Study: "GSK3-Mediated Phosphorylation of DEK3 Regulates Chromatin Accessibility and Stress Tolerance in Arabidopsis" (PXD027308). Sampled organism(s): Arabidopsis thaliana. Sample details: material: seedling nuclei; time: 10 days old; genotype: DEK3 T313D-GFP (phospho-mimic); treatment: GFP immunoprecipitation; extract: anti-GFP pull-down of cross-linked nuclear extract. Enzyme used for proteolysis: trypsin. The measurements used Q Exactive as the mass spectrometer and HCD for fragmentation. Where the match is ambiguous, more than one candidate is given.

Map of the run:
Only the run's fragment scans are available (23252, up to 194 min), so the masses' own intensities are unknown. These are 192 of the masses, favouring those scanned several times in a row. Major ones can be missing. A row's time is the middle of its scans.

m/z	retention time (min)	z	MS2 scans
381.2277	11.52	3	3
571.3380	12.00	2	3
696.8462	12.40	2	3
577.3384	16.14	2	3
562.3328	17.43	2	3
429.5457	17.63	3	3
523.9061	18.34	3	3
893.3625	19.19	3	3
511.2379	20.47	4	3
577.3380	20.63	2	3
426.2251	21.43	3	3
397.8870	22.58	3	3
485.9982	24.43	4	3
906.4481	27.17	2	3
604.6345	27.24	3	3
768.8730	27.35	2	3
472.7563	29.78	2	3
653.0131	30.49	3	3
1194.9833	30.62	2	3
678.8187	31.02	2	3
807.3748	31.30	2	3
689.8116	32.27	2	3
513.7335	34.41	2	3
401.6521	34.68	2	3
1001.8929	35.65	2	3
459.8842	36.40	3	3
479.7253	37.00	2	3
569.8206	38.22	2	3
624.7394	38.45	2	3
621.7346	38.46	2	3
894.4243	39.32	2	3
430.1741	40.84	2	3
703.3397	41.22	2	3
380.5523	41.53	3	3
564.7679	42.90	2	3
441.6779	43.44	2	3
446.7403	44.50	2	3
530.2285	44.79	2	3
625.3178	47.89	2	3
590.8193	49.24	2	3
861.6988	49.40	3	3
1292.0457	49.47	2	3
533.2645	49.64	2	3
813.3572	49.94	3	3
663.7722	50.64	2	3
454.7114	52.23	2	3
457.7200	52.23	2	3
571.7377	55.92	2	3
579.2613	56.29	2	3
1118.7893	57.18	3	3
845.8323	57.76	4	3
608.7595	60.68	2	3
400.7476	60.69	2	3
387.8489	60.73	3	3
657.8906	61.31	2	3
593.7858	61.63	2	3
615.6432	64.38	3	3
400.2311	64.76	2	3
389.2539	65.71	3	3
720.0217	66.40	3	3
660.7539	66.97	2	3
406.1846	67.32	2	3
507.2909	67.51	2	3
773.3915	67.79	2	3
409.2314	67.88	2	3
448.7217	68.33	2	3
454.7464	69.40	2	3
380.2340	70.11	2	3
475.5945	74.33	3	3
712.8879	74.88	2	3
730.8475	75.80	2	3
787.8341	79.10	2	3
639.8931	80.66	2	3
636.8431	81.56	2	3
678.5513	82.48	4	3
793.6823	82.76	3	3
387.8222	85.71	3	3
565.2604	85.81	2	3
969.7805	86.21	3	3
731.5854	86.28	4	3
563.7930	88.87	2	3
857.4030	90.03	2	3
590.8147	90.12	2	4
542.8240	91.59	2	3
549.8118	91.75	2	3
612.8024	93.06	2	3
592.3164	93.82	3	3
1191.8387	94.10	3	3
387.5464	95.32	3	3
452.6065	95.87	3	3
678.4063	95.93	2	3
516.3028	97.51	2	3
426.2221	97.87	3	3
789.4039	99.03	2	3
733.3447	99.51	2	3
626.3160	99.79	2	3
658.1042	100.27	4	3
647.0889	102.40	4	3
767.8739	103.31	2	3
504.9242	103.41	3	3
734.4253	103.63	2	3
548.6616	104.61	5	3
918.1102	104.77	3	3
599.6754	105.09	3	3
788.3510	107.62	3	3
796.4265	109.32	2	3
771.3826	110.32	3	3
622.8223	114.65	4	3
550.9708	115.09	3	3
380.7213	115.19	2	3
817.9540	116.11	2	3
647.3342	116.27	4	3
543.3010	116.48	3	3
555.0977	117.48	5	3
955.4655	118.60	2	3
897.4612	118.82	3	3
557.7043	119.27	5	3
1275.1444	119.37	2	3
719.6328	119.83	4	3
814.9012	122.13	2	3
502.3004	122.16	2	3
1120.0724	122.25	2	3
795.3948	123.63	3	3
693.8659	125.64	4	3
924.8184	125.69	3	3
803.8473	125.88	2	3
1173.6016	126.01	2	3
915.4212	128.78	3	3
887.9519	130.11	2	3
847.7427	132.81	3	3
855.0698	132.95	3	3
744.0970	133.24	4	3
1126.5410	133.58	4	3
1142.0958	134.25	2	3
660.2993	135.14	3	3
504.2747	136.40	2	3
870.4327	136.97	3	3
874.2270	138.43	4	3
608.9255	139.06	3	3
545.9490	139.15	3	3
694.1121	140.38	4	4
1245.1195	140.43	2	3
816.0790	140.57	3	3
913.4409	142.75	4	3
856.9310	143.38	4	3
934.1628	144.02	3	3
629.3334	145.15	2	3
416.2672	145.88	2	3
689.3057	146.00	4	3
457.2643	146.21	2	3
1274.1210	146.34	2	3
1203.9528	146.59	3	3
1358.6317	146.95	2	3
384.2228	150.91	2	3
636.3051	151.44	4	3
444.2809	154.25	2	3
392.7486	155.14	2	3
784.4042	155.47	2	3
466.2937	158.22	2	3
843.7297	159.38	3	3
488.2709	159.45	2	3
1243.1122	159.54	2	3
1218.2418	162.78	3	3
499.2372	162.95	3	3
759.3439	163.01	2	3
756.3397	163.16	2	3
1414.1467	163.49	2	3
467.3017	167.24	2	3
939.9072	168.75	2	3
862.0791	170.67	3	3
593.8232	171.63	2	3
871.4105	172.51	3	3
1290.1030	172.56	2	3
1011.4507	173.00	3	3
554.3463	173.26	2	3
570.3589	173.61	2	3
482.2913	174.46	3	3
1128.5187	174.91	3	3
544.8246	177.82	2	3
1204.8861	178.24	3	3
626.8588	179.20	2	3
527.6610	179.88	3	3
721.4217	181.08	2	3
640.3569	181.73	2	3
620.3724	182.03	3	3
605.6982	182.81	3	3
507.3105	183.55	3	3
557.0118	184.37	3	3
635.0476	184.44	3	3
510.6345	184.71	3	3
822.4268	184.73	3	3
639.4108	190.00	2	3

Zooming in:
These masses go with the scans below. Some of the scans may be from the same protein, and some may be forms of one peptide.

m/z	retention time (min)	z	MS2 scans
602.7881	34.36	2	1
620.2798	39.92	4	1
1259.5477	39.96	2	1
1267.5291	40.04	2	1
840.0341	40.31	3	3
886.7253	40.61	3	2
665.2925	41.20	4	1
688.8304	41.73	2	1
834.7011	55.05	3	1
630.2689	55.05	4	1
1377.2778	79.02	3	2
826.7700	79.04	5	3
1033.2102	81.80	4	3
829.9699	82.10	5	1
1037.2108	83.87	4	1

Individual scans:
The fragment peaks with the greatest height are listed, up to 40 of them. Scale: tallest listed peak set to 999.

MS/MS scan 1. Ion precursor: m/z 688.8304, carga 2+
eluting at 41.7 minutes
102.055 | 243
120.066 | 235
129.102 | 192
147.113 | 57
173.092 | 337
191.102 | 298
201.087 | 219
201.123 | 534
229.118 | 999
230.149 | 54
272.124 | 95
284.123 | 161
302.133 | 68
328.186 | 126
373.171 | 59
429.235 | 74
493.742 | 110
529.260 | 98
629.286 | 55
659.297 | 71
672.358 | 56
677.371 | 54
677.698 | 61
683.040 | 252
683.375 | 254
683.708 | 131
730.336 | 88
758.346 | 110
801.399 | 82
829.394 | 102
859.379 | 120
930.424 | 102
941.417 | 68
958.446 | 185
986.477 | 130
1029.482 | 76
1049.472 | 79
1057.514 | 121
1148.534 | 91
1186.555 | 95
Ion assignments: {"120.066": "y1", "191.102": "y2", "1049.472": "y10", "1148.534": "y11", "229.118": "b2", "328.186": "b3", "429.235": "b4", "672.358": "b6", "801.399": "b7", "986.477": "b9", "493.742": "b9^2+", "1057.514": "b10", "529.260": "b10^2+", "1186.555": "b11", "102.055": "y1-18", "173.092": "y2-18", "302.133": "y3-18", "373.171": "y4-18", "201.123": "a2", "201.087": "internal-AE", "230.149": "internal-TK", "272.124": "internal-AEA"}
Hits:
  VEVTKDEGQAEAT (99%)
From: DEK domain-containing chromatin-associated protein 3 (DEK3, Q9SUA1)

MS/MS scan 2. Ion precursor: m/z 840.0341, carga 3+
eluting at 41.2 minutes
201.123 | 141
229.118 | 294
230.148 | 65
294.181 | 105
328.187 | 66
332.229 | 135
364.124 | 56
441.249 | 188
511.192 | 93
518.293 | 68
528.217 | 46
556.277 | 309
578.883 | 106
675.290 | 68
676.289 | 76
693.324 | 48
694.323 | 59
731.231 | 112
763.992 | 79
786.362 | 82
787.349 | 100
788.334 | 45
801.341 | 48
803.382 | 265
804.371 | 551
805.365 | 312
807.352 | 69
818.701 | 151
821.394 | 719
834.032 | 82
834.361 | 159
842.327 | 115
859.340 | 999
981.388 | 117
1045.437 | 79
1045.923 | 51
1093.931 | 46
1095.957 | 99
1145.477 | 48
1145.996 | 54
Ion assignments: {"332.229": "y3", "518.293": "y5", "859.340": "y16^2+", "981.388": "y18^2+", "1045.437": "y19^2+", "1095.957": "y20^2+", "1145.477": "y21^2+", "763.992": "y21^3+", "229.118": "b2", "328.187": "b3", "1093.931": "b20^2+", "201.123": "a2", "818.701": "p-64^3+", "834.032": "p-18^3+", "834.361": "p-17^3+"}
Hits:
  VEVTKDEGQAEATNM(+15.99)DEDADGKK, carrying a sodium ion in place of a proton (+21.982 Da) at an undetermined site (40%)
From: DEK domain-containing chromatin-associated protein 3 (DEK3, Q9SUA1), if the peptide is right

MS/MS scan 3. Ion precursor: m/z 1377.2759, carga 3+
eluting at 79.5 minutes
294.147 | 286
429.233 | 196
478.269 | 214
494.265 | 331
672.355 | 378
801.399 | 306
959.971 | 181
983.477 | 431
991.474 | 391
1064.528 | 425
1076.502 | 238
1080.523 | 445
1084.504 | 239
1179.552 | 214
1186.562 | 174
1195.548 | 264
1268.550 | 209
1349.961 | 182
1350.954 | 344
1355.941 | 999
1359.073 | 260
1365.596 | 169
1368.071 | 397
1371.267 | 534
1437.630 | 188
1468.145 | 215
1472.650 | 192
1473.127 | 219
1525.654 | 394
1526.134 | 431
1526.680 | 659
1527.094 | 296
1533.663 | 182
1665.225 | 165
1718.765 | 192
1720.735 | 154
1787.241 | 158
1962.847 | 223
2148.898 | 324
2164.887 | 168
Compared with scan 1, this peptide measures about 2753.16 Da heavier. Shared peaks include that scan's b4, b6, b7 and b11.
Ion assignments: {"294.147": "y2", "494.265": "y4", "1080.523": "y10", "1195.548": "y11", "991.474": "y18^2+", "1084.504": "y20^2+", "1472.650": "y27^2+", "1665.225": "y31^2+", "1787.241": "y33^2+", "429.233": "b4", "672.355": "b6", "801.399": "b7", "1186.562": "b11", "1718.765": "b16", "1962.847": "b18", "2148.898": "b20", "1468.145": "b27^2+", "1525.654": "b28^2+", "1720.735": "y32-18^2+", "1355.941": "p-64^3+", "1371.267": "p-18^3+"}
Hits:
  VEVTKDEGQAEATNMDEDADGKKEQTDDGVSVEDTVM(+15.99)K (90%)
From: DEK domain-containing chromatin-associated protein 3 (DEK3, Q9SUA1)

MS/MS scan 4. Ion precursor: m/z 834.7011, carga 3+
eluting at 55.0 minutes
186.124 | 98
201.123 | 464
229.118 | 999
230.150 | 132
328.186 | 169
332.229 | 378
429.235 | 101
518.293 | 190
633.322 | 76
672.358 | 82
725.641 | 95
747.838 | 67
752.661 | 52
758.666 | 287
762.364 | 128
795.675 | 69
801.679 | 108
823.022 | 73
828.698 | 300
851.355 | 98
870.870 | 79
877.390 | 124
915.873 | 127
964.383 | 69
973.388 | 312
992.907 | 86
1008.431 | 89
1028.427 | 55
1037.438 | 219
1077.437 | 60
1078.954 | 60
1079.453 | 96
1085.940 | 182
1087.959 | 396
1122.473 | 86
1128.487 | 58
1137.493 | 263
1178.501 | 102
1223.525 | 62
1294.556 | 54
Against scan 1, this peptide measures about 1125.44 Da heavier. The peaks in common include that scan's b2, b3, b4 and b6.
Ion assignments: {"332.229": "y3", "518.293": "y5", "633.322": "y6", "762.364": "y7", "877.390": "y8", "1008.431": "y9", "1122.473": "y10", "1223.525": "y11", "1294.556": "y12", "851.355": "y16^2+", "915.873": "y17^2+", "973.388": "y18^2+", "1037.438": "y19^2+", "1087.959": "y20^2+", "725.641": "y20^3+", "1137.493": "y21^2+", "758.666": "y21^3+", "801.679": "y22^3+", "229.118": "b2", "328.186": "b3", "429.235": "b4", "672.358": "b6", "747.838": "b14^2+", "870.870": "b16^2+", "992.907": "b18^2+", "1028.427": "b19^2+", "1085.940": "b20^2+", "1178.501": "b22^2+", "964.383": "y18-18^2+", "1078.954": "y20-18^2+", "1079.453": "y20-17^2+", "1128.487": "y21-18^2+", "201.123": "a2", "828.698": "p-18^3+", "186.124": "internal-GK", "230.150": "internal-TK"}
Hits:
  VEVTKDEGQAEATNMDEDADGKK with a sodium ion in place of a proton (+21.982 Da) (unlocalised) (90%)
From: DEK domain-containing chromatin-associated protein 3 (DEK3, Q9SUA1)

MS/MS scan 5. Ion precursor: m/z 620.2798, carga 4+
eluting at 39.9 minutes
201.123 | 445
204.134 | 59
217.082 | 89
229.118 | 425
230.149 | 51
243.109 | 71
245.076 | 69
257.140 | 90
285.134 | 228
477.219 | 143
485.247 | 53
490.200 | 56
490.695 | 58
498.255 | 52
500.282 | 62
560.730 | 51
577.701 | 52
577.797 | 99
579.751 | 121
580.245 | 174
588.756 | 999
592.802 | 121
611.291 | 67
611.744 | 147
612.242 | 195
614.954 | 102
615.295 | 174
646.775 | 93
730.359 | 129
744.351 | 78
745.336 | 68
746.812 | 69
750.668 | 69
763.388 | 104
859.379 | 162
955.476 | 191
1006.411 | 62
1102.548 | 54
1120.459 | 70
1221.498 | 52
Ion assignments: {"500.282": "y5", "744.351": "y7", "859.379": "y8", "1006.411": "y9", "1120.459": "y10", "560.730": "y10^2+", "1221.498": "y11", "646.775": "y12^2+", "746.812": "y14^2+", "750.668": "y21^3+", "229.118": "b2", "201.123": "a2"}
Hits:
  VEVTKDEGQAEATNM(+15.99)DEDAD(-18.01)GKK (35%)
From: DEK domain-containing chromatin-associated protein 3 (DEK3, Q9SUA1), if the peptide is right

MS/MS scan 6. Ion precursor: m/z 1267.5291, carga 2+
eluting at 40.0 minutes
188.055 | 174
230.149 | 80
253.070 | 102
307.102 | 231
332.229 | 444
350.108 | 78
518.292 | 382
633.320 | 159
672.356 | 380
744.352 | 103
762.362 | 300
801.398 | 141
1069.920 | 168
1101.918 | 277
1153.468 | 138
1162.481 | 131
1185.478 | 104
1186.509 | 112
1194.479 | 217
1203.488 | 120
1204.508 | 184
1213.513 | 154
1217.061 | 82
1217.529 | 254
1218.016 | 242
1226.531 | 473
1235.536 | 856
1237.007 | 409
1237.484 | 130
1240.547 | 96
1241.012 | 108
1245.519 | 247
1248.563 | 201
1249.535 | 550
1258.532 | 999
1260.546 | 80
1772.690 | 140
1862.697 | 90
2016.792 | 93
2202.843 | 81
Ion assignments: {"332.229": "y3", "518.292": "y5", "633.320": "y6", "762.362": "y7", "1862.697": "y17", "1153.468": "y21^2+", "672.356": "b6", "801.398": "b7", "1772.690": "b16", "2202.843": "b20", "1101.918": "b20^2+", "1194.479": "b22^2+", "744.352": "y7-18", "1185.478": "b22-18^2+", "1235.536": "p-64^2+", "1258.532": "p-18^2+", "230.149": "internal-TK"}
Hits:
  VEVTKDEGQAEATNM(+15.99)DEDADGKK plus a calcium ion in place of two protons (+37.947 Da), site not determined (40%)
From: DEK domain-containing chromatin-associated protein 3 (DEK3, Q9SUA1), if the peptide is right

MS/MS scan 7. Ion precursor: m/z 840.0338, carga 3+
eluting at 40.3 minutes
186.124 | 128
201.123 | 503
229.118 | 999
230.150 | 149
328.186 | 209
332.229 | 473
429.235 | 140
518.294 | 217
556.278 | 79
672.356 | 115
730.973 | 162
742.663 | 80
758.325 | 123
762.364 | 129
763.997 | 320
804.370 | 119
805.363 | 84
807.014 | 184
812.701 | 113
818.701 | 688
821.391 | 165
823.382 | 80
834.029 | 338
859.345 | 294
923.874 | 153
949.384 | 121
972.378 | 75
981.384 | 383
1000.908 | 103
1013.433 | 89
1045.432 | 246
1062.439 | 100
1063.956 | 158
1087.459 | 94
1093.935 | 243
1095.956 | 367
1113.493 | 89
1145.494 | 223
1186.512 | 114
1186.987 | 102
Ion assignments: {"332.229": "y3", "518.294": "y5", "762.364": "y7", "859.345": "y16^2+", "923.874": "y17^2+", "981.384": "y18^2+", "1045.432": "y19^2+", "1095.956": "y20^2+", "730.973": "y20^3+", "1145.494": "y21^2+", "763.997": "y21^3+", "807.014": "y22^3+", "229.118": "b2", "328.186": "b3", "429.235": "b4", "672.356": "b6", "1000.908": "b18^2+", "1093.935": "b20^2+", "949.384": "y18-64^2+", "972.378": "y18-18^2+", "1013.433": "y19-64^2+", "1063.956": "y20-64^2+", "1113.493": "y21-64^2+", "201.123": "a2", "818.701": "p-64^3+", "834.029": "p-18^3+", "186.124": "internal-GK", "230.150": "internal-TK"}
Hits:
  VEVTKDEGQAEATNM(+15.99)DEDADGKK with a sodium ion in place of a proton (+21.982 Da); the site is not settled (40%)
From: DEK domain-containing chromatin-associated protein 3 (DEK3, Q9SUA1), if the peptide is right

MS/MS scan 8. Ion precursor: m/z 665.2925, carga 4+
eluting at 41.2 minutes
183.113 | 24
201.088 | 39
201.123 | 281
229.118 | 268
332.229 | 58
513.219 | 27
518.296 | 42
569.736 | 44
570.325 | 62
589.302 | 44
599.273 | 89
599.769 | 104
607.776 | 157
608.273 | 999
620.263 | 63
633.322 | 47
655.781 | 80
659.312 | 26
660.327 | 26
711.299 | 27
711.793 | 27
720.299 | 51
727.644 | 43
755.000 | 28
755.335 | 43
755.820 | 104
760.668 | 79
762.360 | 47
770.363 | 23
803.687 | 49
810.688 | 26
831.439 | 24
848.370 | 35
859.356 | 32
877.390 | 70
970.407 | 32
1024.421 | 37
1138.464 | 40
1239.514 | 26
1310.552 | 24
Against scan 4, the neutral mass is about 156.06 Da heavier. Recurring here: scan 4's b2, y3, y5, y6, y7 and y8. Moved by the same mass, divided by the ion's charge: that scan's y21^3+ to 810.688.
Ion assignments: {"332.229": "y3", "518.296": "y5", "633.322": "y6", "762.360": "y7", "877.390": "y8", "1024.421": "y9", "1138.464": "y10", "569.736": "y10^2+", "1239.514": "y11", "620.263": "y11^2+", "1310.552": "y12", "655.781": "y12^2+", "720.299": "y13^2+", "755.820": "y14^2+", "848.370": "y16^2+", "970.407": "y18^2+", "810.688": "y21^3+", "229.118": "b2", "711.299": "y13-18^2+", "711.793": "y13-17^2+", "201.123": "a2", "201.088": "internal-AE"}
Hits:
  VEVTK(+162.05)DEGQAEATNM(+15.99)DEDADGKK (90%)
From: DEK domain-containing chromatin-associated protein 3 (DEK3, Q9SUA1)

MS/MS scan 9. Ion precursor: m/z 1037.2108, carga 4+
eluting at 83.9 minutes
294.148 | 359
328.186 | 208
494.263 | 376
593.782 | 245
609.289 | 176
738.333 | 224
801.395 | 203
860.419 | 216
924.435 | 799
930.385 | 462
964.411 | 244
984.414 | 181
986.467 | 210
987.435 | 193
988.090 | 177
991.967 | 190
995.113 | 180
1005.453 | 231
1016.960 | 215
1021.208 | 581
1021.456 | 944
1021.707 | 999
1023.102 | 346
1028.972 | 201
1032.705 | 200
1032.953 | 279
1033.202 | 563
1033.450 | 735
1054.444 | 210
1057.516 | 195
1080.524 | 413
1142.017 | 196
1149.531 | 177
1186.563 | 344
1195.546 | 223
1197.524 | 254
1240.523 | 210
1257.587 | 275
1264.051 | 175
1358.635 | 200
Compared with scan 3, the neutral mass is about 16.01 Da heavier. The peaks in common include that scan's b7, b11, y2, y4, y10 and y11.
Ion assignments: {"294.148": "y2", "494.263": "y4", "609.289": "y5", "738.333": "y6", "924.435": "y8", "1080.524": "y10", "1195.546": "y11", "1142.017": "y21^2+", "1264.051": "y23^2+", "987.435": "y27^3+", "328.186": "b3", "801.395": "b7", "986.467": "b9", "1057.516": "b10", "1186.563": "b11", "593.782": "b11^2+", "1257.587": "b12", "1358.635": "b13", "984.414": "b27^3+", "1197.524": "y22-18^2+", "1021.208": "p-64^4+", "1032.705": "p-18^4+", "1032.953": "p-17^4+", "1021.456": "p-64^4+ iso1", "1021.707": "p-64^4+ iso2", "1033.202": "p-17^4+ iso1", "1033.450": "p-17^4+ iso2"}
Hits:
  VEVTKDEGQAEATNM(+15.99)DEDADGKKEQTDDGVSVEDTVM(+15.99)K (90%)
From: DEK domain-containing chromatin-associated protein 3 (DEK3, Q9SUA1)

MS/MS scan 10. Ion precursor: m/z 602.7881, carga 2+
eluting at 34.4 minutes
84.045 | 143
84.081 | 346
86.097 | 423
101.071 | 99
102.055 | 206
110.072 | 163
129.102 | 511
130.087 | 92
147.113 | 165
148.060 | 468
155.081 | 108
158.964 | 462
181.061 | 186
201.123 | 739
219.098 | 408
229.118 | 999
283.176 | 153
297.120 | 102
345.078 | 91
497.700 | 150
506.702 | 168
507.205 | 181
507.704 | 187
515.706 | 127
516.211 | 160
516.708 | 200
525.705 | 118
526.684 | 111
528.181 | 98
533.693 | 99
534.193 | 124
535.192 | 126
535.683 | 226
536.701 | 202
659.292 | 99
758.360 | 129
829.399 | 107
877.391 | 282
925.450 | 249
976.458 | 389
Compared with scan 1, the neutral mass is about 172.08 Da lighter. Shared peaks include that scan's b2. Moved by the same mass: scan 1's y10 to 877.391 (y8 here), y11 to 976.458 (y9 here).
Ion assignments: {"148.060": "y1", "219.098": "y2", "877.391": "y8", "976.458": "y9", "229.118": "b2", "201.123": "a2", "84.045": "Imm-E-18", "84.081": "Imm-K-17", "101.071": "Imm-Q", "102.055": "Imm-E"}
Hits:
  VEVTKDEGQAE (70%)
From: DEK domain-containing chromatin-associated protein 3 (DEK3, Q9SUA1), if the peptide is right

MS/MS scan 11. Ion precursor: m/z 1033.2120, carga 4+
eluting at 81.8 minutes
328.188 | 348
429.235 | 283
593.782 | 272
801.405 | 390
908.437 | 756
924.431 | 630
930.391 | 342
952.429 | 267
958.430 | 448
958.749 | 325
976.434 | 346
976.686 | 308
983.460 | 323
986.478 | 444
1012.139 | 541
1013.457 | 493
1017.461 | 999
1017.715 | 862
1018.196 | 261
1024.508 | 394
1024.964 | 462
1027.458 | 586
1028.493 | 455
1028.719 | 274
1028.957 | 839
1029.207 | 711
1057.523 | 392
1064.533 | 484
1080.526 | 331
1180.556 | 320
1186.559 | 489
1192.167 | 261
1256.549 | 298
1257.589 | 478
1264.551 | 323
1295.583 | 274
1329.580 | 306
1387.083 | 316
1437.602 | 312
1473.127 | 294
The same neutral mass as scan 3, in a different charge state, but 2 min later. A modification may sit on another residue here, which would move the fragments between the two sites. Shared peaks include scan 3's b4, b7 and b11.
Ion assignments: {"908.437": "y8", "1064.533": "y10", "983.460": "y18^2+", "1329.580": "y24^2+", "958.430": "y26^3+", "328.188": "b3", "429.235": "b4", "801.405": "b7", "986.478": "b9", "1057.523": "b10", "1186.559": "b11", "593.782": "b11^2+", "1257.589": "b12", "1295.583": "b24-17^2+", "1028.719": "p-18^4+", "1028.957": "p-17^4+", "1029.207": "p-17^4+ iso1"}
Hits:
  VEVTKDEGQAEATNM(+15.99)DEDADGKKEQTDDGVSVEDTVMK (65%)
  VEVTKDEGQAEATNMDEDADGKKEQTDDGVSVEDTVM(+15.99)K (25%)
The doubt is over which residue is modified.
From: DEK domain-containing chromatin-associated protein 3 (DEK3, Q9SUA1)

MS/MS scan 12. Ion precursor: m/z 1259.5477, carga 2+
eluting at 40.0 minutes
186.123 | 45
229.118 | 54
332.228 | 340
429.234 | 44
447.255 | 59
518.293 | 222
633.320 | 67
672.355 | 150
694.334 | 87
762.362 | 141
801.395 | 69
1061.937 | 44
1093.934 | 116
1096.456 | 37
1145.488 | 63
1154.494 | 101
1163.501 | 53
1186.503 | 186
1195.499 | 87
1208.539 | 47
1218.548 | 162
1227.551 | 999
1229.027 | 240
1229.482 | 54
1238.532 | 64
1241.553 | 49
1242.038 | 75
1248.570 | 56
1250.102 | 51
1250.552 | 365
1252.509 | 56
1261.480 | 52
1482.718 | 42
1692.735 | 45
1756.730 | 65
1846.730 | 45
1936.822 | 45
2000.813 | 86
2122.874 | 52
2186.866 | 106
Relative to scan 4, this peptide measures about 16.00 Da heavier. The peaks in common include that scan's b2, b4, b6, y3, y5, y6 and y7. Moved by the same mass, divided by the ion's charge: scan 4's b20^2+ to 1093.934, b22^2+ to 1186.503, y21^2+ to 1145.488.
Ion assignments: {"332.228": "y3", "447.255": "y4", "518.293": "y5", "633.320": "y6", "762.362": "y7", "1846.730": "y17", "1145.488": "y21^2+", "229.118": "b2", "429.234": "b4", "672.355": "b6", "801.395": "b7", "1208.539": "b11", "1756.730": "b16", "2000.813": "b18", "2186.866": "b20", "1093.934": "b20^2+", "1186.503": "b22^2+", "1692.735": "b16-64", "2122.874": "b20-64", "1227.551": "p-64^2+", "186.123": "internal-GK"}
Hits:
  VEVTKDEGQAEATNM(+15.99)DEDADGKK + a sodium ion in place of a proton (+21.982 Da) (site open) (90%)
From: DEK domain-containing chromatin-associated protein 3 (DEK3, Q9SUA1)

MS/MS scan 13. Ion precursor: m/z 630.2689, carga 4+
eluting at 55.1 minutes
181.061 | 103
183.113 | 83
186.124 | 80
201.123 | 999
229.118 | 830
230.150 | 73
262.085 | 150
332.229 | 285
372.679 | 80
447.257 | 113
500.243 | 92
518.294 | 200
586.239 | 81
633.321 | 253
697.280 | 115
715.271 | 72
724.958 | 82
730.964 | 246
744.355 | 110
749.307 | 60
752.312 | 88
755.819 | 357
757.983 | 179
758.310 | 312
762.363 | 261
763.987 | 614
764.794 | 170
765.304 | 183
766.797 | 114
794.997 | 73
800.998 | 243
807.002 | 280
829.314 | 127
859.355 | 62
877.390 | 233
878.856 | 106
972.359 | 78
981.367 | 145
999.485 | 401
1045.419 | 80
Relative to scan 4, the neutral mass is about 15.97 Da heavier. The peaks in common include scan 4's b2, y3, y5, y6, y7 and y8. Moved by the same mass, divided by the ion's charge: scan 4's b14^2+ to 755.819, b16^2+ to 878.856, y18^2+ to 981.367, y19^2+ to 1045.419, y20^3+ to 730.964.
Ion assignments: {"332.229": "y3", "447.257": "y4", "518.294": "y5", "633.321": "y6", "762.363": "y7", "877.390": "y8", "766.797": "y14^2+", "981.367": "y18^2+", "1045.419": "y19^2+", "697.280": "y19^3+", "730.964": "y20^3+", "763.987": "y21^3+", "807.002": "y22^3+", "229.118": "b2", "755.819": "b14^2+", "878.856": "b16^2+", "744.355": "y7-18", "372.679": "y7-18^2+", "972.359": "y18-18^2+", "201.123": "a2", "186.124": "internal-GK", "230.150": "internal-TK"}
Hits:
  VEVTKDEGQAEATNMDEDADGKK, carrying a calcium ion in place of two protons (+37.947 Da) at an undetermined site (90%)
From: DEK domain-containing chromatin-associated protein 3 (DEK3, Q9SUA1)

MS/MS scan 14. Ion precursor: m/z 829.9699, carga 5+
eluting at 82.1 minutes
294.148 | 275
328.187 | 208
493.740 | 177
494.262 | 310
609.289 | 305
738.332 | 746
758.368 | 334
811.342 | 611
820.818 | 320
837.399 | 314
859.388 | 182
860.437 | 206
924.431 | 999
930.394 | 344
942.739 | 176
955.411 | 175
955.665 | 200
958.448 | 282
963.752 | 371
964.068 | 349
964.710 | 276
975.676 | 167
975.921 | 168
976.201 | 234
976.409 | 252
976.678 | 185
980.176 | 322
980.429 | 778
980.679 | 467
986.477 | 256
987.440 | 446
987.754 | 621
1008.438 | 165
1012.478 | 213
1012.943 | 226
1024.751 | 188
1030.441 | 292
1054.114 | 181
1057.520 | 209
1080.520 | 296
The same neutral mass as scan 9, in a different charge state, but 2 min earlier. Recurring here: that scan's b9, b10, y2, y4, y5, y6, y8 and y10.
Ion assignments: {"294.148": "y2", "494.262": "y4", "609.289": "y5", "738.332": "y6", "837.399": "y7", "924.431": "y8", "1080.520": "y10", "963.752": "y26^3+", "1030.441": "y28^3+", "1054.114": "y29^3+", "328.187": "b3", "986.477": "b9", "493.740": "b9^2+", "1057.520": "b10", "860.437": "y8-64"}
Hits:
  VEVTKDEGQAEATNM(+15.99)DEDADGKKEQTDDGVSVEDTVM(+15.99)K (90%)
From: DEK domain-containing chromatin-associated protein 3 (DEK3, Q9SUA1)

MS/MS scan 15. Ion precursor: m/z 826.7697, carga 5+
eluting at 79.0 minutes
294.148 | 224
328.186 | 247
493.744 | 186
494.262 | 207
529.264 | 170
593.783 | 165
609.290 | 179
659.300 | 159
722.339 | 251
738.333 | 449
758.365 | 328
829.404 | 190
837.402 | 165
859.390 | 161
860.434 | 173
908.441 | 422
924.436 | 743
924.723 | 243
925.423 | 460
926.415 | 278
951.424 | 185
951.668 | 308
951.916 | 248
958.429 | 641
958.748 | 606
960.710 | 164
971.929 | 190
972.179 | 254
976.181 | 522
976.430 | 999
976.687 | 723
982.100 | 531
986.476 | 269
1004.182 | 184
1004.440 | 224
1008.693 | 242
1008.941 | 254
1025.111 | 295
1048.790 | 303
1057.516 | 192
Against scan 14, the neutral mass is about 16.00 Da lighter. Recurring here: that scan's b9^2+, b10, y2, y4, y5, y6, y7 and y8. Moved by the same mass, divided by the ion's charge: scan 14's y26^3+ to 958.429, y28^3+ to 1025.111, y29^3+ to 1048.790.
Ion assignments: {"294.148": "y2", "494.262": "y4", "609.290": "y5", "738.333": "y6", "837.402": "y7", "924.436": "y8", "924.723": "y25^3+", "958.429": "y26^3+", "982.100": "y27^3+", "1025.111": "y28^3+", "1048.790": "y29^3+", "328.186": "b3", "986.476": "b9", "493.744": "b9^2+", "1057.516": "b10", "529.264": "b10^2+", "593.783": "b11^2+", "860.434": "y8-64"}
Hits:
  VEVTKDEGQAEATNMDEDADGKKEQTDDGVSVEDTVM(+15.99)K (90%)
From: DEK domain-containing chromatin-associated protein 3 (DEK3, Q9SUA1)

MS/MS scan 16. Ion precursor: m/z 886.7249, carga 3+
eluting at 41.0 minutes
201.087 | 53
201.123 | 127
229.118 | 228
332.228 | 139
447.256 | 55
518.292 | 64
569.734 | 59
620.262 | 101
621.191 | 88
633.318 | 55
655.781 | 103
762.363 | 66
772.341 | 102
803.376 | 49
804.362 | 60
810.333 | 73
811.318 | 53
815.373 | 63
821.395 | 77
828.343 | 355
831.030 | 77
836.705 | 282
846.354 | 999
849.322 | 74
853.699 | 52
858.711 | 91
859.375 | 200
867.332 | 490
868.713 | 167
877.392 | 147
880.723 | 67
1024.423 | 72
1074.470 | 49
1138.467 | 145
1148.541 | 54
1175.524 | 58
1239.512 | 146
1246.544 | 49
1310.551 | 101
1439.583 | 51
The same neutral mass as scan 8, at another charge and at about the same time. Recurring here: that scan's y8, y9, y10, y10^2+, y11, y11^2+, y12 and y12^2+.
Ion assignments: {"332.228": "y3", "447.256": "y4", "518.292": "y5", "633.318": "y6", "762.363": "y7", "877.392": "y8", "1024.423": "y9", "1138.467": "y10", "569.734": "y10^2+", "1239.512": "y11", "620.262": "y11^2+", "1310.551": "y12", "655.781": "y12^2+", "1439.583": "y13", "853.699": "y22^3+", "229.118": "b2", "1148.541": "b9", "859.375": "y8-18", "1074.470": "y10-64", "201.123": "a2", "880.723": "p-18^3+"}
Hits:
  VEVTK(+162.05)DEGQAEATNM(+15.99)DEDADGKK (85%)
From: DEK domain-containing chromatin-associated protein 3 (DEK3, Q9SUA1)

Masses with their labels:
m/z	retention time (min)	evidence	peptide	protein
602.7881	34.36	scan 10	VEVTKDEGQAE (uncertain)	DEK3, if the peptide is right
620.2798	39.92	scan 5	VEVTKDEGQAEATNM(+15.99)DEDAD(-18.01)GKK (only a guess)	DEK3, if the peptide is right
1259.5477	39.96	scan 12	VEVTKDEGQAEATNM(+15.99)DEDADGKK with a sodium ion in place of a proton (+21.982 Da); the site is not settled	DEK3
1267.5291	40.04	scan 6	VEVTKDEGQAEATNM(+15.99)DEDADGKK + a calcium ion in place of two protons (+37.947 Da) (site open) (only a guess)	DEK3, if the peptide is right
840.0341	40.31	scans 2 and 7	VEVTKDEGQAEATNM(+15.99)DEDADGKK and a sodium ion in place of a proton (+21.982 Da), position not fixed by the fragments (only a guess)	DEK3, if the peptide is right
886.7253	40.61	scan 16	VEVTK(+162.05)DEGQAEATNM(+15.99)DEDADGKK	DEK3
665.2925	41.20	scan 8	VEVTK(+162.05)DEGQAEATNM(+15.99)DEDADGKK	DEK3
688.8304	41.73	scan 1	VEVTKDEGQAEAT	DEK3
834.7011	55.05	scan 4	VEVTKDEGQAEATNMDEDADGKK + a sodium ion in place of a proton (+21.982 Da) (site open)	DEK3
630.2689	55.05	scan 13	VEVTKDEGQAEATNMDEDADGKK with a calcium ion in place of two protons (+37.947 Da); the site is not settled	DEK3
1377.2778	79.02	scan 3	VEVTKDEGQAEATNMDEDADGKKEQTDDGVSVEDTVM(+15.99)K	DEK3
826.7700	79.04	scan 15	VEVTKDEGQAEATNMDEDADGKKEQTDDGVSVEDTVM(+15.99)K	DEK3
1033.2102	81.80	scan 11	VEVTKDEGQAEATNM(+15.99)DEDADGKKEQTDDGVSVEDTVMK (site uncertain)	DEK3
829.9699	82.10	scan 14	VEVTKDEGQAEATNM(+15.99)DEDADGKKEQTDDGVSVEDTVM(+15.99)K	DEK3
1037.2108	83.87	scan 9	VEVTKDEGQAEATNM(+15.99)DEDADGKKEQTDDGVSVEDTVM(+15.99)K	DEK3

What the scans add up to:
- Scans 1, 3, 4, 8, 9, 11, 12, 13, 14, 15 and 16: 3 peptides of DEK domain-containing chromatin-associated protein 3 (DEK3, Q9SUA1). These scans cover residues 90-127 of its 763 residues. Scans 2, 5, 6, 7 and 10 may belong here too.